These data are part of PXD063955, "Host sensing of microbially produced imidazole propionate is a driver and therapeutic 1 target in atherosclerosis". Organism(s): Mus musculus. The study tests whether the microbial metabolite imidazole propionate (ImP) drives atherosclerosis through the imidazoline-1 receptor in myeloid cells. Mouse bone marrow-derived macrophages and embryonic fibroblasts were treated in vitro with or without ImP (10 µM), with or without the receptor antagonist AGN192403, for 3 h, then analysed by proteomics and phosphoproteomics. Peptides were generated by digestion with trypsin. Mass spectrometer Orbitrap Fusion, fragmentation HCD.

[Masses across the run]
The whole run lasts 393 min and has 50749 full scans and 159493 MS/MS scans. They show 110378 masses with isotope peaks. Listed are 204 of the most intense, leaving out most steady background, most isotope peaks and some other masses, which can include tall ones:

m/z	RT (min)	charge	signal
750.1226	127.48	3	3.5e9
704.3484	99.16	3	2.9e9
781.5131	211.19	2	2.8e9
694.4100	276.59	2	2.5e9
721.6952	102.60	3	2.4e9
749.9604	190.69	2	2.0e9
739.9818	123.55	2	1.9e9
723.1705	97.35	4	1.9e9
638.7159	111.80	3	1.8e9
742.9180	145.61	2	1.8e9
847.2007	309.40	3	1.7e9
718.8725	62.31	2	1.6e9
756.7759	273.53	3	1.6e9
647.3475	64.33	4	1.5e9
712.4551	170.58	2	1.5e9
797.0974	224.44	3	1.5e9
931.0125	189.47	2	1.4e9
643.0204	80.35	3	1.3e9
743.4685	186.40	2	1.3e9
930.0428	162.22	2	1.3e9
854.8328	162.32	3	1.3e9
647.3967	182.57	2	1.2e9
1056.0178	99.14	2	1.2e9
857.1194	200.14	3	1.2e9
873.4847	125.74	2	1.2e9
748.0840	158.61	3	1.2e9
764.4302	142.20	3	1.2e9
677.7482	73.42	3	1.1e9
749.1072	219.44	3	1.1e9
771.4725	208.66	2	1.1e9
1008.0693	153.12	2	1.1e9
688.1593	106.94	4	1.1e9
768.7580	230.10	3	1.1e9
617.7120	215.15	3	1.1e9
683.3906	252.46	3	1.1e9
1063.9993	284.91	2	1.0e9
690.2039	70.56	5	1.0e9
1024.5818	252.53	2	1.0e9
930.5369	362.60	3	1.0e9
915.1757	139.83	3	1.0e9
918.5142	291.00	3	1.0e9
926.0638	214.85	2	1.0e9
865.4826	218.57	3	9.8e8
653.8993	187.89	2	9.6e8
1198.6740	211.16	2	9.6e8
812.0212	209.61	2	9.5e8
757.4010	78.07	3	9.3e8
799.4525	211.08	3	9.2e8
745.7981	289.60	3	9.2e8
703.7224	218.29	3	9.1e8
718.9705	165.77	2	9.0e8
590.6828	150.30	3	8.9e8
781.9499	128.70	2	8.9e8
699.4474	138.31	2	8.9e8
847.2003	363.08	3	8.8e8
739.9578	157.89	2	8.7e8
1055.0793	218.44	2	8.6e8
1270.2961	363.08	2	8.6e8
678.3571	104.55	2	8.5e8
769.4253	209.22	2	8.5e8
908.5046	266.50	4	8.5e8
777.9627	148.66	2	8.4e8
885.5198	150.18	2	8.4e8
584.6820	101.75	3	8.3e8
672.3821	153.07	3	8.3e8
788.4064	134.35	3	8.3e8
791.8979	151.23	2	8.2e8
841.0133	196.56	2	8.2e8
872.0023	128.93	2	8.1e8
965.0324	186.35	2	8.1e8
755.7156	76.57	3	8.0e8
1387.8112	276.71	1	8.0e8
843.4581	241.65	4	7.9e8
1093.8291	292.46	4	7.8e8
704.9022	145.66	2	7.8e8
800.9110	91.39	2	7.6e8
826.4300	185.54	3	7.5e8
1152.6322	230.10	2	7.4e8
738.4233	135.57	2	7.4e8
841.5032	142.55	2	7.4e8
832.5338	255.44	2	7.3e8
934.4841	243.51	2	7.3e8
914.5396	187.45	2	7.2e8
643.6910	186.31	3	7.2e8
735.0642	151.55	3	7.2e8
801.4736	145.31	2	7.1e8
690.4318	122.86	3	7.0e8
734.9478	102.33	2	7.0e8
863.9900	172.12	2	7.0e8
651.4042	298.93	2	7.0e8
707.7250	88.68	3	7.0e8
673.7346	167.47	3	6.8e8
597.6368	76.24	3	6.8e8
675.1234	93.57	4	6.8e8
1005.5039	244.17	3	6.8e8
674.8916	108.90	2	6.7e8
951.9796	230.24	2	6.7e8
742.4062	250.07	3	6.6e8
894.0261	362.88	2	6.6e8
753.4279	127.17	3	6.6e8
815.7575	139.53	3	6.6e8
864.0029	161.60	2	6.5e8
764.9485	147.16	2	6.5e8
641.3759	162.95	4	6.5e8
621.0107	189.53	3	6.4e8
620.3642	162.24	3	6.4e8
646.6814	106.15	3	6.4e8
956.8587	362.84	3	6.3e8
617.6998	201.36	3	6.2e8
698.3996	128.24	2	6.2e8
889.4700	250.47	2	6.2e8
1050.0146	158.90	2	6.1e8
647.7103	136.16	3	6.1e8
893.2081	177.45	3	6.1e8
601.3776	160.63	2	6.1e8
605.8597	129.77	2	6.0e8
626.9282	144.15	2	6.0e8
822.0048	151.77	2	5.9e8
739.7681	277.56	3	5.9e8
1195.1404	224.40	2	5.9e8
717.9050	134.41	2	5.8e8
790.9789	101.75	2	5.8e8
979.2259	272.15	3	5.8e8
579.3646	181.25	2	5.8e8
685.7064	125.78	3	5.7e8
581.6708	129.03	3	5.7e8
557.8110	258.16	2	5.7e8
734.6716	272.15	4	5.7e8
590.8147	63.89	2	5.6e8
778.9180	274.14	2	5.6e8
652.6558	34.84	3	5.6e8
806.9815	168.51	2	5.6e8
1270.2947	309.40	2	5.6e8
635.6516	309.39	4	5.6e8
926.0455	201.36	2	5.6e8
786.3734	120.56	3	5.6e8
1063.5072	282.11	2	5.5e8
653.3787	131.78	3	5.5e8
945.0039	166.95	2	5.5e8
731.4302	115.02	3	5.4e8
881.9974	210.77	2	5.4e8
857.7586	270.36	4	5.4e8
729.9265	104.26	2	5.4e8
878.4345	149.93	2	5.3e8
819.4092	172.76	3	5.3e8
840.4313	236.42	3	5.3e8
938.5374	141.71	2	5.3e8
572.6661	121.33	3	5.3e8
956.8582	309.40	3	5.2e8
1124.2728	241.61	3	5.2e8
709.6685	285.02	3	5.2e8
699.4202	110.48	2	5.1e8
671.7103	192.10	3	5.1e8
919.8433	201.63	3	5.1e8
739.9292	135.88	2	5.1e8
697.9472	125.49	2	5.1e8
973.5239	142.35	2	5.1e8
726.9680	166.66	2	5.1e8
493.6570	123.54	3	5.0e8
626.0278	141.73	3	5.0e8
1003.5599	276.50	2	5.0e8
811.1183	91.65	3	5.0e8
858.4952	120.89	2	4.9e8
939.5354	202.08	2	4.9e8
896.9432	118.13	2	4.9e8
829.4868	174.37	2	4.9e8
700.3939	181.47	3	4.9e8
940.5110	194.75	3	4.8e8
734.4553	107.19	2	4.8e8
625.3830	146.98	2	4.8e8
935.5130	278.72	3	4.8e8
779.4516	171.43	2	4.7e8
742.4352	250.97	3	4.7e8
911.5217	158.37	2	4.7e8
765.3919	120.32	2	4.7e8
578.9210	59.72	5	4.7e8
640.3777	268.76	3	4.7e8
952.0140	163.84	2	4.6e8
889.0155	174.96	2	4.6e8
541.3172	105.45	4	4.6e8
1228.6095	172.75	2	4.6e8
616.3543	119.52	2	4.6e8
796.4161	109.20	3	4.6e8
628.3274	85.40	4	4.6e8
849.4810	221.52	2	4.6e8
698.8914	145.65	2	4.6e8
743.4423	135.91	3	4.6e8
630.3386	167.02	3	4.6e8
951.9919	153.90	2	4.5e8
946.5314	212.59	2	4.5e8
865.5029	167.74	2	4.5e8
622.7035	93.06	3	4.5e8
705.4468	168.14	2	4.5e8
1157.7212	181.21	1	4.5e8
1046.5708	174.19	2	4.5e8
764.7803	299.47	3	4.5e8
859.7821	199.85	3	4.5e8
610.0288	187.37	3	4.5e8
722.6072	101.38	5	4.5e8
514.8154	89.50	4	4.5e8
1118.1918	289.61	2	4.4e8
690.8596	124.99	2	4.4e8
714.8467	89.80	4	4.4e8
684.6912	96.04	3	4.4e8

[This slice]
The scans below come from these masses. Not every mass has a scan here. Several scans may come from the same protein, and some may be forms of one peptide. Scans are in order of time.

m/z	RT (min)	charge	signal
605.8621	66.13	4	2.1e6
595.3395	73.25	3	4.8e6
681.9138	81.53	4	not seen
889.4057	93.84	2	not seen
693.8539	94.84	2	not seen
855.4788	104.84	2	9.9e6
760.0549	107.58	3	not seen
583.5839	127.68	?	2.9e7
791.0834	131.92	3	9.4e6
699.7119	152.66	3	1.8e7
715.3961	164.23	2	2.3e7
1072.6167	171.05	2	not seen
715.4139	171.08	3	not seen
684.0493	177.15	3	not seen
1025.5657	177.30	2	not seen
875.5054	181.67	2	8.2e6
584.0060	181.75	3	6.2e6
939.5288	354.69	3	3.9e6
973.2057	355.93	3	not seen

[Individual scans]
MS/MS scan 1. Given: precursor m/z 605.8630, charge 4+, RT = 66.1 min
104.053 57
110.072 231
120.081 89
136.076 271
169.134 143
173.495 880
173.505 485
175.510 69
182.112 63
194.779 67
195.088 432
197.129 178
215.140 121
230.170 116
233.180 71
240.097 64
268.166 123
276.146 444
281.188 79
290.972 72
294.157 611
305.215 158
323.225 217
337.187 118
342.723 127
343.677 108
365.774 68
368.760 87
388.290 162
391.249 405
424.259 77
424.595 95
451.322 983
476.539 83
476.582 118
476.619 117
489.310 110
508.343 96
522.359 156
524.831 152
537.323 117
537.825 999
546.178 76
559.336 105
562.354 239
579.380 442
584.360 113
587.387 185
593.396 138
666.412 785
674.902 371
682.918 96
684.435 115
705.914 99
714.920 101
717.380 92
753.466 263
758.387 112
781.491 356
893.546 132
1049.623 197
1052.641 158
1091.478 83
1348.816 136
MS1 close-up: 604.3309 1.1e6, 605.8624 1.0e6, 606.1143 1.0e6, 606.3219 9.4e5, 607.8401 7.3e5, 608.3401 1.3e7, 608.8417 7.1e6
Peptide: HGVPPPGK(tmtpro)PVASVNISQK(tmtpro)
How sure: almost certain
Other candidates: n/a
Fragment matches: Imm-H at 110.072; internal-VP-CO at 169.134; b2 at 195.088; internal-VP at 197.129; internal-PVA at 268.166; b3-H2O at 276.146; b3 at 294.157; intact tag at 305.215; b10+++ at 424.259; b10+++ 13C at 424.595; y1 at 451.322; b8++ at 537.825; y2-NH3 at 562.354; y2 at 579.380; internal-PGK(tmtpro) at 587.387; y3 at 666.412; internal-PPGK(tmtpro) at 684.435; b12-H2O++ at 705.914; b12++ at 714.920; internal-PPPGK(tmtpro) at 781.491; y5 at 893.546

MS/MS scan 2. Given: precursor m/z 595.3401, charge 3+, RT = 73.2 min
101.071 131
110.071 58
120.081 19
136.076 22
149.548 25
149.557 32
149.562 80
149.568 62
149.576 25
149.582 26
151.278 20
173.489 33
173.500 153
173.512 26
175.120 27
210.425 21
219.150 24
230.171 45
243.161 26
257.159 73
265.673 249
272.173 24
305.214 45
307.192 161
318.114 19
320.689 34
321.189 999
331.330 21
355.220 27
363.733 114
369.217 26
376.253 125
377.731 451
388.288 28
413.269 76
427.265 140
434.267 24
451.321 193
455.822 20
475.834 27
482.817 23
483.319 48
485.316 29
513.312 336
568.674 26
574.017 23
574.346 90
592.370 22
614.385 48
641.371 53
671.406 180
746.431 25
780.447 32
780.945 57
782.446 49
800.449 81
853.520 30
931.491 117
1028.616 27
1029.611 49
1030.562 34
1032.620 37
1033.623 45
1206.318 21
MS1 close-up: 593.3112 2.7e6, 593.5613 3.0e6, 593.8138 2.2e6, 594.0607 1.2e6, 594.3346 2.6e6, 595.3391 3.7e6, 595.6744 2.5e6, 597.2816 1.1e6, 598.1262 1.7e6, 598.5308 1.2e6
Peptide: (tmtpro)-AHQLVMEGYK(tmtpro)
How sure: almost certain
Other candidates: n/a
Fragment matches: Imm-Q at 101.071; Imm-H at 110.071; Imm-Y at 136.076; b2++ at 257.159; intact tag at 305.214; internal-MEG at 318.114; b3++ at 321.189; b4-NH3++ at 369.217; b1 at 376.253; b4++ at 377.731; b5++ at 427.265; y1 at 451.321; a2 at 485.316; b2 at 513.312; y2 at 614.385; b3 at 641.371; y3 at 671.406; y4-H2O at 782.446; y4 at 800.449; b5 at 853.520; y5 at 931.491; y6 at 1030.562

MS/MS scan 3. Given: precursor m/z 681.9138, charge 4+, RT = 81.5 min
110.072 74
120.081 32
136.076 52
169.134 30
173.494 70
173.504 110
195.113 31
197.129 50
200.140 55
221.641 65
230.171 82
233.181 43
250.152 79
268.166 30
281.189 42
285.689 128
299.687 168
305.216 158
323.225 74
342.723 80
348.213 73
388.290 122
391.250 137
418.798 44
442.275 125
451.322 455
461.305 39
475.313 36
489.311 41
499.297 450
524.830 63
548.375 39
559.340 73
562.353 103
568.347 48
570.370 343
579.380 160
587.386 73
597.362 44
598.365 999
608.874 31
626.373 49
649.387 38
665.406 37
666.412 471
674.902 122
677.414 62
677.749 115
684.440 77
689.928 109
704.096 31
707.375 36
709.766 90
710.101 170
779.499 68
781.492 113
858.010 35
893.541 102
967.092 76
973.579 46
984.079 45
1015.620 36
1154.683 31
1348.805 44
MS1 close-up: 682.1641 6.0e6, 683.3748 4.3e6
Against scan 1, the neutral mass is about 304.20 Da heavier. The peaks in common include scan 1's y1, y2, y3 and y5. Shifted by that mass, divided by the ion's charge: that scan's b2 to 499.297, b3 to 598.365, b8++ to 689.928.
Peptide: (tmtpro)-HGVPPPGK(tmtpro)PVASVNISQK(tmtpro)
How sure: almost certain
Other candidates: n/a
Fragment matches: Imm-H at 110.072; internal-VP-CO at 169.134; internal-PP at 195.113; internal-VP at 197.129; b1++ at 221.641; b2++ at 250.152; internal-PVA at 268.166; b3++ at 299.687; intact tag at 305.216; b4++ at 348.213; b1 at 442.275; y1 at 451.322; b2 at 499.297; y2-NH3 at 562.353; a3 at 570.370; y2 at 579.380; internal-PGK(tmtpro) at 587.386; b3 at 598.365; b14+++ at 649.387; y3 at 666.412; y14+++ at 677.414; y14+++ 13C at 677.749; internal-PPGK(tmtpro) at 684.440; b8++ at 689.928; y15+++ at 709.766; y15+++ 13C at 710.101; y4 at 779.499; internal-PPPGK(tmtpro) at 781.492; y5 at 893.541; y13++ at 967.092; b14++ at 973.579; y14++ at 1015.620

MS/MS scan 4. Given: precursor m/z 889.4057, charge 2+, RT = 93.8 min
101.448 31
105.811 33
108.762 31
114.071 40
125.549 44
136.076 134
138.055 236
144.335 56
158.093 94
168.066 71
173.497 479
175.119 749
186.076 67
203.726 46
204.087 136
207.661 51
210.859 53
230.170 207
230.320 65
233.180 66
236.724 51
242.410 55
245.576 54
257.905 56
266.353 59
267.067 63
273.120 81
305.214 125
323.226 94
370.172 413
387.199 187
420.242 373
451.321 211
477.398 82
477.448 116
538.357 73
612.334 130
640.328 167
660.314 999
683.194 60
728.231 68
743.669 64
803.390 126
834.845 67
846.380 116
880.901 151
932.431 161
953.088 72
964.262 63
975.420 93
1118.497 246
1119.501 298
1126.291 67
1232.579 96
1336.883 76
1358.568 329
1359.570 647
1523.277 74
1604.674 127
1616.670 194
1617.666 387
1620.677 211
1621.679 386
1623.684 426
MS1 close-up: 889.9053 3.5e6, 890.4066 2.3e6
Peptide: (tmtpro)-DGYYEADLC(cam)PDR
How sure: almost certain
Other candidates: n/a
Fragment matches: Imm-Y at 136.076; y1-NH3 at 158.093; y1 at 175.119; y2-NH3 at 273.120; intact tag at 305.214; y3-NH3 at 370.172; y3 at 387.199; b1 at 420.242; a3 at 612.334; b3 at 640.328; y5 at 660.314; b4 at 803.390; y7 at 846.380; p-NH3++ at 880.901; b5 at 932.431; y8 at 975.420; b7 at 1118.497; b7 13C at 1119.501; y11 at 1358.568

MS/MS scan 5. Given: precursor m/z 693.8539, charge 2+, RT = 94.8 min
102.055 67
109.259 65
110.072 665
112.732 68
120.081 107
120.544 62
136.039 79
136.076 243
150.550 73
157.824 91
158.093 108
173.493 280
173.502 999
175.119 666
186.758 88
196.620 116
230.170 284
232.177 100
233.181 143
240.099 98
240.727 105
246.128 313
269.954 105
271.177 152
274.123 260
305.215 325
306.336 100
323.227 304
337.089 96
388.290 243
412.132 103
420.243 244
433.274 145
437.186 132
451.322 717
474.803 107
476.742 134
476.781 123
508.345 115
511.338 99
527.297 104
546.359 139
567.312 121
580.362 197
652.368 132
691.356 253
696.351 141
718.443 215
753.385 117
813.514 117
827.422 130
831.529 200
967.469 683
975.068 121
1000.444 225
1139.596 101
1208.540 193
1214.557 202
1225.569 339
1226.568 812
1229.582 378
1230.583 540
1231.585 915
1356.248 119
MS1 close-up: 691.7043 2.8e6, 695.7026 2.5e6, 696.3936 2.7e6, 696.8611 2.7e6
Peptide: (tmtpro)-DFEGC(cam)SVLR
How sure: almost certain
Other candidates: n/a
Fragment matches: Imm-E at 102.055; Imm-F at 120.081; y1-NH3 at 158.093; y1 at 175.119; y2-NH3 at 271.177; intact tag at 305.215; b1 at 420.243; b2 at 567.312; y6 at 691.356; b3 at 696.351; b4 at 753.385; y8 at 967.469; b6 at 1000.444

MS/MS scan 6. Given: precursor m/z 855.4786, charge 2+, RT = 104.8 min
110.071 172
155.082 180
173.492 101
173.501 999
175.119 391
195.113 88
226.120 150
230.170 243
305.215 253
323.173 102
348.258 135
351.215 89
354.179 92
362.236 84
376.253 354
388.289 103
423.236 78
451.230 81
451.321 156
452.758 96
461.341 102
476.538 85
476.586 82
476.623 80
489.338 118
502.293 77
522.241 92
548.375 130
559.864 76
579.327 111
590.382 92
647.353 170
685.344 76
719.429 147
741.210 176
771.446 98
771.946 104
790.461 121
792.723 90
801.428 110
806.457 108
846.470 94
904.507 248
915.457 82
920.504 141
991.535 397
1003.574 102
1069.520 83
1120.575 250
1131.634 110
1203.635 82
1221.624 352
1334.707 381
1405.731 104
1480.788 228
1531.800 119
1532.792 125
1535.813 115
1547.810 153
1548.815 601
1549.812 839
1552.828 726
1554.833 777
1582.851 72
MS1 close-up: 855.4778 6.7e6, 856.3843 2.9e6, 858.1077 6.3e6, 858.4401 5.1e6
Peptide: (tmtpro)-ALTEANVQYAAVR
How sure: almost certain
Other candidates: n/a
Fragment matches: y1 at 175.119; intact tag at 305.215; a1 at 348.258; b1 at 376.253; a2 at 461.341; b2 at 489.338; y5 at 579.327; b3 at 590.382; b4 at 719.429; b5 at 790.461; y7 at 806.457; p-H2O++ at 846.470; b6 at 904.507; y8 at 920.504; y9 at 991.535; b7 at 1003.574; y10 at 1120.575; b8 at 1131.634; y11 at 1221.624; y12 at 1334.707

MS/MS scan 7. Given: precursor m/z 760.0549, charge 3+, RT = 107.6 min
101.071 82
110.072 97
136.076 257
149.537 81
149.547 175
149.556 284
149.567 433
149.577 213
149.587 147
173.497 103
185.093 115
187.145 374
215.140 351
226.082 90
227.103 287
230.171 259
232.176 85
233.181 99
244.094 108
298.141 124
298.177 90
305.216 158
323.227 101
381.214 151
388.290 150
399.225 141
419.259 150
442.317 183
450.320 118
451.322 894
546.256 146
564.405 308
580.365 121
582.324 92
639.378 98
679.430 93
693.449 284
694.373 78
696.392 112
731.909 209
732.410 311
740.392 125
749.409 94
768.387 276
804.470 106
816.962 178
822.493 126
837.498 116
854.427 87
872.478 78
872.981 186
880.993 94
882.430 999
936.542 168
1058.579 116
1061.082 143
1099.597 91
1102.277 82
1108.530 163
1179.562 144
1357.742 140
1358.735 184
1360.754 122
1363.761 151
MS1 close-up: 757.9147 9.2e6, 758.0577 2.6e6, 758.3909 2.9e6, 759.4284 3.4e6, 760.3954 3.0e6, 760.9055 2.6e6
Peptide: (tmtpro)-NYGENPEAYNEELK(tmtpro)
How sure: almost certain
Other candidates: n/a
Fragment matches: Imm-Y at 136.076; internal-PEA at 298.141; intact tag at 305.216; b1 at 419.259; y1 at 451.322; y2 at 564.405; b2 at 582.324; y3 at 693.449; a4 at 740.392; b4 at 768.387; y4 at 822.493; b5 at 882.430; y5 at 936.542; y6 at 1099.597; b7 at 1108.530; b8 at 1179.562

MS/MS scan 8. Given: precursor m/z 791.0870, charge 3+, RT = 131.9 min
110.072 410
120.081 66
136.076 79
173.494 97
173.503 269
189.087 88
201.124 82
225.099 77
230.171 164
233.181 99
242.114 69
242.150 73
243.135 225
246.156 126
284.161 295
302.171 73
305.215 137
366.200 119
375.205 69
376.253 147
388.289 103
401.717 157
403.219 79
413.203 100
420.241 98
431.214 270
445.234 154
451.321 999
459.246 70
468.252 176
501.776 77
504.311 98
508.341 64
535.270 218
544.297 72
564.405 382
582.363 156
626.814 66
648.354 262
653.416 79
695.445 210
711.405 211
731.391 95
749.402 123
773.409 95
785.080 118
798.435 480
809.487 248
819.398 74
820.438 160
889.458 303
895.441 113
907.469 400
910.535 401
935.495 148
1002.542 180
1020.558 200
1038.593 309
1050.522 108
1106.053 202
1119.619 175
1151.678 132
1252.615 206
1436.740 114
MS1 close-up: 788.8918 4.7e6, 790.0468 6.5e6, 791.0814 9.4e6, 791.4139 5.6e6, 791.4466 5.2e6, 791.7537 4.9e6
Peptide: (tmtpro)-DDITASLVTTDHSEMK(tmtpro)
How sure: highly likely
Other candidates: n/a
Fragment matches: Imm-H at 110.072; internal-SL at 201.124; internal-HS at 225.099; internal-VTT-H2O at 284.161; internal-VTT at 302.171; intact tag at 305.215; b1 at 420.241; y1 at 451.321; y5-H2O++ at 459.246; y5++ at 468.252; b2 at 535.270; y2 at 582.363; y8++ at 626.814; b3 at 648.354; y3 at 711.405; b4-H2O at 731.391; b4 at 749.402; p-H2O+++ at 785.080; y4 at 798.435; b5 at 820.438; b6-H2O at 889.458; b14++ at 895.441; b6 at 907.469; y5 at 935.495; b7-H2O at 1002.542; b7 at 1020.558; y6 at 1050.522; b8 at 1119.619; y8 at 1252.615; b11 at 1436.740

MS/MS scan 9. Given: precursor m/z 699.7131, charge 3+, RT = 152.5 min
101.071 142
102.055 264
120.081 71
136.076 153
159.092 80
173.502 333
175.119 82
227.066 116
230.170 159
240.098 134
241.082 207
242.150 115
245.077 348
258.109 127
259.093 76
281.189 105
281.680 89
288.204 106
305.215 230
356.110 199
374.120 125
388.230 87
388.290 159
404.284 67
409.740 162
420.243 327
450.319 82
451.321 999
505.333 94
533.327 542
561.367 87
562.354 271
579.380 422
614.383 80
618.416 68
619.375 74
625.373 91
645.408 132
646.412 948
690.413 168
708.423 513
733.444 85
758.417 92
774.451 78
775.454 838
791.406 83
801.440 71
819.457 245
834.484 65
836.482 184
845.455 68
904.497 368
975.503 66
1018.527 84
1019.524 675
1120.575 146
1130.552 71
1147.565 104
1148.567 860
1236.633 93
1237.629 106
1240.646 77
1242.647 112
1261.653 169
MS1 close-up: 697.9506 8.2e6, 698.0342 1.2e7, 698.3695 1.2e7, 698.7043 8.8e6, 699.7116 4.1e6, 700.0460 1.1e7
Peptide: (tmtpro)-DLLEEDELQEQK(tmtpro)
How sure: almost certain
Other candidates: n/a
Fragment matches: Imm-Q at 101.071; Imm-E at 102.055; internal-ED-H2O at 227.066; internal-QE-H2O at 240.098; internal-EE-H2O at 241.082; internal-LQ at 242.150; internal-ED at 245.077; internal-QE at 258.109; internal-EE at 259.093; y2-NH3++ at 281.680; intact tag at 305.215; internal-EED-H2O at 356.110; internal-EED at 374.120; y4-H2O++ at 409.740; b1 at 420.243; y1 at 451.321; a2 at 505.333; b2 at 533.327; y2-H2O at 561.367; y2-NH3 at 562.354; y2 at 579.380; a3 at 618.416; b3 at 646.412; y3-H2O at 690.413; y3 at 708.423; b4 at 775.454; y4-NH3 at 819.457; y4 at 836.482; b5 at 904.497; b6 at 1019.524; a7 at 1120.575; b7-H2O at 1130.552; b7 at 1148.567; b8 at 1261.653

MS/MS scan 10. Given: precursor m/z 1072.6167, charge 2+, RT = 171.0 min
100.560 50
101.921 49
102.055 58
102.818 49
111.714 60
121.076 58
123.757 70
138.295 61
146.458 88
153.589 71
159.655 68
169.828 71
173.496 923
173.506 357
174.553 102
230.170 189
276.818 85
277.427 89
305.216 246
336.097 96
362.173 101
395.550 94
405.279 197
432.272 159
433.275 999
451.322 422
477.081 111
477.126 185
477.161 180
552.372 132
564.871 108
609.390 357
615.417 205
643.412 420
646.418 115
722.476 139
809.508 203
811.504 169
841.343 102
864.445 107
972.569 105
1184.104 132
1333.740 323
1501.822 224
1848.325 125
Peptide: (tmtpro)-QPLPAPYTYSIGTK(tmtpro)
How sure: almost certain
Other candidates: n/a
Fragment matches: intact tag at 305.216; internal-PYT at 362.173; a1 at 405.279; b1 at 433.275; y1 at 451.322; y2 at 552.372; y3 at 609.390; a3 at 615.417; b3 at 643.412; y4 at 722.476; y5 at 809.508; b5 at 811.504; y6 at 972.569; y9 at 1333.740; y11 at 1501.822

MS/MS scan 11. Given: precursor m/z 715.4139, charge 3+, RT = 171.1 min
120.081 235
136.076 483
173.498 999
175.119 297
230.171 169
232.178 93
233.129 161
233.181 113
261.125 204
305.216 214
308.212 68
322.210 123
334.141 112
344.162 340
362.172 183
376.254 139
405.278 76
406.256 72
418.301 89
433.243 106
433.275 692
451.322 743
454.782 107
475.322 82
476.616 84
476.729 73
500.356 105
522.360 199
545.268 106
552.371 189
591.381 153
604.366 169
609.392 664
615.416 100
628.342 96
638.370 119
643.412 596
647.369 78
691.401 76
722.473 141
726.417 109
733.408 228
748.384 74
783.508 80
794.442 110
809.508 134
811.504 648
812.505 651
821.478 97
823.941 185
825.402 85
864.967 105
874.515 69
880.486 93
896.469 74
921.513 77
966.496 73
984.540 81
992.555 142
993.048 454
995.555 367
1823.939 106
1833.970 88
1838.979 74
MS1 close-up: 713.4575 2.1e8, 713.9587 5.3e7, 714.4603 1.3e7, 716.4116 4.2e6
Same neutral mass as scan 10, in a different charge state and at about the same time. The peaks in common include that scan's b1, b3, b5, y1, y2, y3, y4 and y5.
Peptide: (tmtpro)-QPLPAPYTYSIGTK(tmtpro)
How sure: almost certain
Other candidates: n/a
Fragment matches: Imm-Y at 136.076; intact tag at 305.216; internal-PYT-H2O at 344.162; internal-PYT at 362.172; a1 at 405.278; b1 at 433.275; y1 at 451.322; y2 at 552.371; y3-H2O at 591.381; y3 at 609.392; a3 at 615.416; b3 at 643.412; y4 at 722.473; a5 at 783.508; y5 at 809.508; b5 at 811.504; b5 13C at 812.505

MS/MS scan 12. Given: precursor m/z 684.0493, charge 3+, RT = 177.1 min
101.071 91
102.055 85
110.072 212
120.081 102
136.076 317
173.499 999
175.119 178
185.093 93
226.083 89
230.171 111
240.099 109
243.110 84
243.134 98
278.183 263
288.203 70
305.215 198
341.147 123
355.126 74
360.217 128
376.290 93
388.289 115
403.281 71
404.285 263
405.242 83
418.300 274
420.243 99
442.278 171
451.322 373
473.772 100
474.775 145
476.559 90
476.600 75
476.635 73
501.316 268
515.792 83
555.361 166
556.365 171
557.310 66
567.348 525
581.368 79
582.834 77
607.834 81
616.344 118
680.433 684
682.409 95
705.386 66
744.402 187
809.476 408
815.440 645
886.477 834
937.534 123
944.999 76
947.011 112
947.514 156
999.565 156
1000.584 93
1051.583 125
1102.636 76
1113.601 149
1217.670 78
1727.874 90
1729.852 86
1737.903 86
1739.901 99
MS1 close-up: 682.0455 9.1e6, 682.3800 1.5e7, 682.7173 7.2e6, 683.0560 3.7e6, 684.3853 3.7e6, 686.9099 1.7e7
Peptide: (tmtpro)-VYLEQNLAAQDNVLR
How sure: almost certain
Other candidates: n/a
Fragment matches: Imm-Q at 101.071; Imm-E at 102.055; Imm-Y at 136.076; y1 at 175.119; internal-QN at 243.110; internal-LE at 243.134; y2 at 288.203; intact tag at 305.215; a1 at 376.290; b1 at 404.285; y4 at 501.316; y10++ at 557.310; b2 at 567.348; y5 at 616.344; b3 at 680.433; y6 at 744.402; b4 at 809.476; y7 at 815.440; y8 at 886.477; b5 at 937.534; y9 at 999.565; b6 at 1051.583; y10 at 1113.601

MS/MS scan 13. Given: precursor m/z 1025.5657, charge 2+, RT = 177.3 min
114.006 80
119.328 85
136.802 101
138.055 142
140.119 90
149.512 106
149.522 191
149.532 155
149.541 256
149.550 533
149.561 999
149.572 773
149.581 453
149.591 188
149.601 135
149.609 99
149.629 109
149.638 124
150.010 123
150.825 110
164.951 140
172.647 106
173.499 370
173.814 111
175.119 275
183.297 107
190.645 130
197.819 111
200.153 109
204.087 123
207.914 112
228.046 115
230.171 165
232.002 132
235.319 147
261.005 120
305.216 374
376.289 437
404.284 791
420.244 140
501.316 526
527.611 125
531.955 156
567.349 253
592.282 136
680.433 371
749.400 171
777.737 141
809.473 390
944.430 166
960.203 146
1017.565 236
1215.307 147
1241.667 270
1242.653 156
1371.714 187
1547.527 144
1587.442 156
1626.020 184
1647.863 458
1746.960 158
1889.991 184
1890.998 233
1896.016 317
Same neutral mass as scan 12, at another charge and at about the same time. Shared peaks include scan 12's b1, b2, b3, b4, y1 and y4.
Peptide: (tmtpro)-VYLEQNLAAQDNVLR
How sure: highly likely
Other candidates: n/a
Fragment matches: y1 at 175.119; intact tag at 305.216; a1 at 376.289; b1 at 404.284; y4 at 501.316; b2 at 567.349; b3 at 680.433; b4 at 809.473; y11 at 1241.667

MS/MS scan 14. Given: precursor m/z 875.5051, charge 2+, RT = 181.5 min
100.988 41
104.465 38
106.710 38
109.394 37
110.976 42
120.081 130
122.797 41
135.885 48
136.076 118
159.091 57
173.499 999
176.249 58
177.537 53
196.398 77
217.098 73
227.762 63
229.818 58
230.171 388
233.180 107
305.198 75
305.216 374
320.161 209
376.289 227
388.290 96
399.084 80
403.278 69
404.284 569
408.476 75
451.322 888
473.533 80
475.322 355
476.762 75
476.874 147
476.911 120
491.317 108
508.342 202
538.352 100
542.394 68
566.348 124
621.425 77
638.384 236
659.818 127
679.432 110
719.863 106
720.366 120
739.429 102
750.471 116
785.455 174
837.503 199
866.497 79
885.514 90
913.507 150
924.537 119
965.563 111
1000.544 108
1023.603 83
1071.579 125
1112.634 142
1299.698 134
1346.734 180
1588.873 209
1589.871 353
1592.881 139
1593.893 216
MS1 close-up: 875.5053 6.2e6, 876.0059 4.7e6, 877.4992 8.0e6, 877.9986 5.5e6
Peptide: (tmtpro)-VAYFQSALDK(tmtpro)
How sure: almost certain
Other candidates: n/a
Fragment matches: Imm-F at 120.081; Imm-Y at 136.076; intact tag at 305.216; a1 at 376.289; b1 at 404.284; y1 at 451.322; b2 at 475.322; y2 at 566.348; b3 at 638.384; y3 at 679.432; y4 at 750.471; b4 at 785.455; y5 at 837.503; p-H2O++ at 866.497; a5 at 885.514; b5 at 913.507; y6 at 965.563; b6 at 1000.544; b7 at 1071.579; y7 at 1112.634; b9 at 1299.698; y9 at 1346.734

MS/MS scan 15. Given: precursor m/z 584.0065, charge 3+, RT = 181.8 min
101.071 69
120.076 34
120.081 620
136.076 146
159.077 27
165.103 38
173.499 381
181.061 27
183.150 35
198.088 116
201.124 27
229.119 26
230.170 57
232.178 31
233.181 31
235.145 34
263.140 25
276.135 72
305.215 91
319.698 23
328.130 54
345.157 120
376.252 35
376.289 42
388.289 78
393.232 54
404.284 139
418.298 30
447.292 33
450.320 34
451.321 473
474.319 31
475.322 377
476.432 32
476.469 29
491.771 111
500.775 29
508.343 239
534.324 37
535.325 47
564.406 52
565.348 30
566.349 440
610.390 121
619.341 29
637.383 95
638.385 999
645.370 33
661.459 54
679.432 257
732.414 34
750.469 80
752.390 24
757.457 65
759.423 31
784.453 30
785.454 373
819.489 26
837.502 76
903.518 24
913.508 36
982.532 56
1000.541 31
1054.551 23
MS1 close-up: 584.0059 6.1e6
Same neutral mass as scan 14, in a different charge state and at about the same time. Shared peaks include that scan's b4, b5, b6, y1, y2, y3, y4 and y5.
Peptide: (tmtpro)-VAYFQSALDK(tmtpro)
How sure: almost certain
Other candidates: n/a
Fragment matches: Imm-Q at 101.071; Imm-F at 120.081; Imm-Y at 136.076; internal-SA at 159.077; internal-LD-CO at 201.124; internal-LD at 229.119; internal-FQ at 276.135; intact tag at 305.215; a1 at 376.289; b1 at 404.284; y1 at 451.321; b2 at 475.322; y2 at 566.349; a3 at 610.390; b3 at 638.385; y3 at 679.432; y4 at 750.469; a4 at 757.457; b4 at 785.454; y5-H2O at 819.489; y5 at 837.502; b5 at 913.508; b6-H2O at 982.532; b6 at 1000.541; b7-NH3 at 1054.551

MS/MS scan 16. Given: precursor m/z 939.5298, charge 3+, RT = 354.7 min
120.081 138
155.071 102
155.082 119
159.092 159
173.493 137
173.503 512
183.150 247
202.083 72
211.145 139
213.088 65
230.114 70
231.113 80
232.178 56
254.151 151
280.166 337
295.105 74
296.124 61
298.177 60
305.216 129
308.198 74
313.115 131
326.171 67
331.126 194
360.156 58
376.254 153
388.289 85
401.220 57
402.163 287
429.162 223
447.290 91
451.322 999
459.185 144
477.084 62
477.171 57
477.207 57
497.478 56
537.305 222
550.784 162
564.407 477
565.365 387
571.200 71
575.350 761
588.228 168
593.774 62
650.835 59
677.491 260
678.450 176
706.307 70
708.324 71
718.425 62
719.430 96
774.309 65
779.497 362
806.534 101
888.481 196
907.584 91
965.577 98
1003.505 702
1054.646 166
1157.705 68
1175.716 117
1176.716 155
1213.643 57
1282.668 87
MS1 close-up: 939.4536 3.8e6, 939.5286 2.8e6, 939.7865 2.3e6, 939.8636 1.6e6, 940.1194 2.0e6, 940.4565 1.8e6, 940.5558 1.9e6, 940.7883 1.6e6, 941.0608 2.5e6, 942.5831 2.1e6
Peptide: (tmtpro)-AAQPTDDPLSLLDPLWTLNK(tmtpro)
How sure: almost certain
Other candidates: n/a
Fragment matches: Imm-W at 159.092; internal-PL-CO at 183.150; internal-PL at 211.145; internal-DP at 213.088; internal-PLS-H2O at 280.166; internal-PLS at 298.177; intact tag at 305.216; internal-DPL at 326.171; b1 at 376.254; internal-LWT at 401.220; internal-PTDD at 429.162; b2 at 447.290; y1 at 451.322; y2 at 565.365; b3 at 575.350; y3 at 678.450; y4 at 779.497; b6 at 888.481; y5 at 965.577; b7 at 1003.505; y7-H2O at 1157.705; y7 at 1175.716; y7 13C at 1176.716; b9 at 1213.643; b10-H2O at 1282.668

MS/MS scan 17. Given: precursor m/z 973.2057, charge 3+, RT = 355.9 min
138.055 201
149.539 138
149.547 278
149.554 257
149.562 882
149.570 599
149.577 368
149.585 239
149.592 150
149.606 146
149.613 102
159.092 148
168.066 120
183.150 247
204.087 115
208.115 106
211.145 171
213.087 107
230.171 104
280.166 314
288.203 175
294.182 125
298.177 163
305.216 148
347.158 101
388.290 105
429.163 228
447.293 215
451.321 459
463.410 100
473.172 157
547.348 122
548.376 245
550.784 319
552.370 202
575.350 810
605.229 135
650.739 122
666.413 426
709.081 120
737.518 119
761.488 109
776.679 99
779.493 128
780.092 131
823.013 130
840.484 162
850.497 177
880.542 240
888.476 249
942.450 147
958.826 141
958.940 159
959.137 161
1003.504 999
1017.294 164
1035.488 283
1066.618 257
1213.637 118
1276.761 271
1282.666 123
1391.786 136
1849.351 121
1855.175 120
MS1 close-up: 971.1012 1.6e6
Against scan 16, this peptide measures about 101.03 Da heavier. Shared peaks include that scan's b2, b3, b6, b7 and b9. Shifted by that mass: scan 16's y3 to 779.493 (y4 here), y4 to 880.542 (y5 here), y5 to 1066.618 (y6 here), y7 to 1276.761 (y8 here).
Peptide: (tmtpro)-AAQPTDDPLSLLDPLWTLNK(tmtpro)T
How sure: highly likely
Other candidates: n/a
Fragment matches: Imm-W at 159.092; internal-PLS-H2O at 280.166; internal-PLS at 298.177; intact tag at 305.216; internal-PTDD at 429.163; b2 at 447.293; a3 at 547.348; y2 at 552.370; b3 at 575.350; y3 at 666.413; y4-H2O at 761.488; y4 at 779.493; y5 at 880.542; b6 at 888.476; b7 at 1003.504; y6 at 1066.618; b9 at 1213.637; y8 at 1276.761; b10-H2O at 1282.666; y9 at 1391.786

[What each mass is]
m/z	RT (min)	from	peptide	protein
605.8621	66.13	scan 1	HGVPPPGK(tmtpro)PVASVNISQK(tmtpro)	Ptpn23
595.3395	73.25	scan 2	(tmtpro)-AHQLVMEGYK(tmtpro)	Ppp4c
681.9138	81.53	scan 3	(tmtpro)-HGVPPPGK(tmtpro)PVASVNISQK(tmtpro)	Ptpn23
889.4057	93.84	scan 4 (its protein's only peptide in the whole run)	(tmtpro)-DGYYEADLC(cam)PDR	Rela (rests on one peptide)
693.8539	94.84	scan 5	(tmtpro)-DFEGC(cam)SVLR	Ptpn23
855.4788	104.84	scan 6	(tmtpro)-ALTEANVQYAAVR	Ptpn23
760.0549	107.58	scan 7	(tmtpro)-NYGENPEAYNEELK(tmtpro)	Ptpn23
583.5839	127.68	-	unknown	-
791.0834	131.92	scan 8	(tmtpro)-DDITASLVTTDHSEMK(tmtpro)	Ptpn23
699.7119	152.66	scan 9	(tmtpro)-DLLEEDELQEQK(tmtpro)	Ptpn23
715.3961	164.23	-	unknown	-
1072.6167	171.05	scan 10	(tmtpro)-QPLPAPYTYSIGTK(tmtpro)	Ptpn23
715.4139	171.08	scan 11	(tmtpro)-QPLPAPYTYSIGTK(tmtpro)	Ptpn23
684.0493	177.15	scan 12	(tmtpro)-VYLEQNLAAQDNVLR	Ptpn23
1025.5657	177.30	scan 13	(tmtpro)-VYLEQNLAAQDNVLR	Ptpn23
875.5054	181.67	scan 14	(tmtpro)-VAYFQSALDK(tmtpro)	Ptpn23
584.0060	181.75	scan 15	(tmtpro)-VAYFQSALDK(tmtpro)	Ptpn23
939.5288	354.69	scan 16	(tmtpro)-AAQPTDDPLSLLDPLWTLNK(tmtpro)	Ptpn23
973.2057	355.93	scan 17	(tmtpro)-AAQPTDDPLSLLDPLWTLNK(tmtpro)T	Ptpn23

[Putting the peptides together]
- Scans 1, 3, 5, 6, 7, 8, 9, 10, 11, 12, 13, 14, 15, 16 and 17: 11 peptides of Tyrosine-protein phosphatase non-receptor type 23 (Ptpn23, Q6PB44). These scans cover residues 33-46, 61-69, 270-279, 461-472, 586-601, 616-643, 937-950, 1516-1533 and 1672-1692 of its 1692 residues.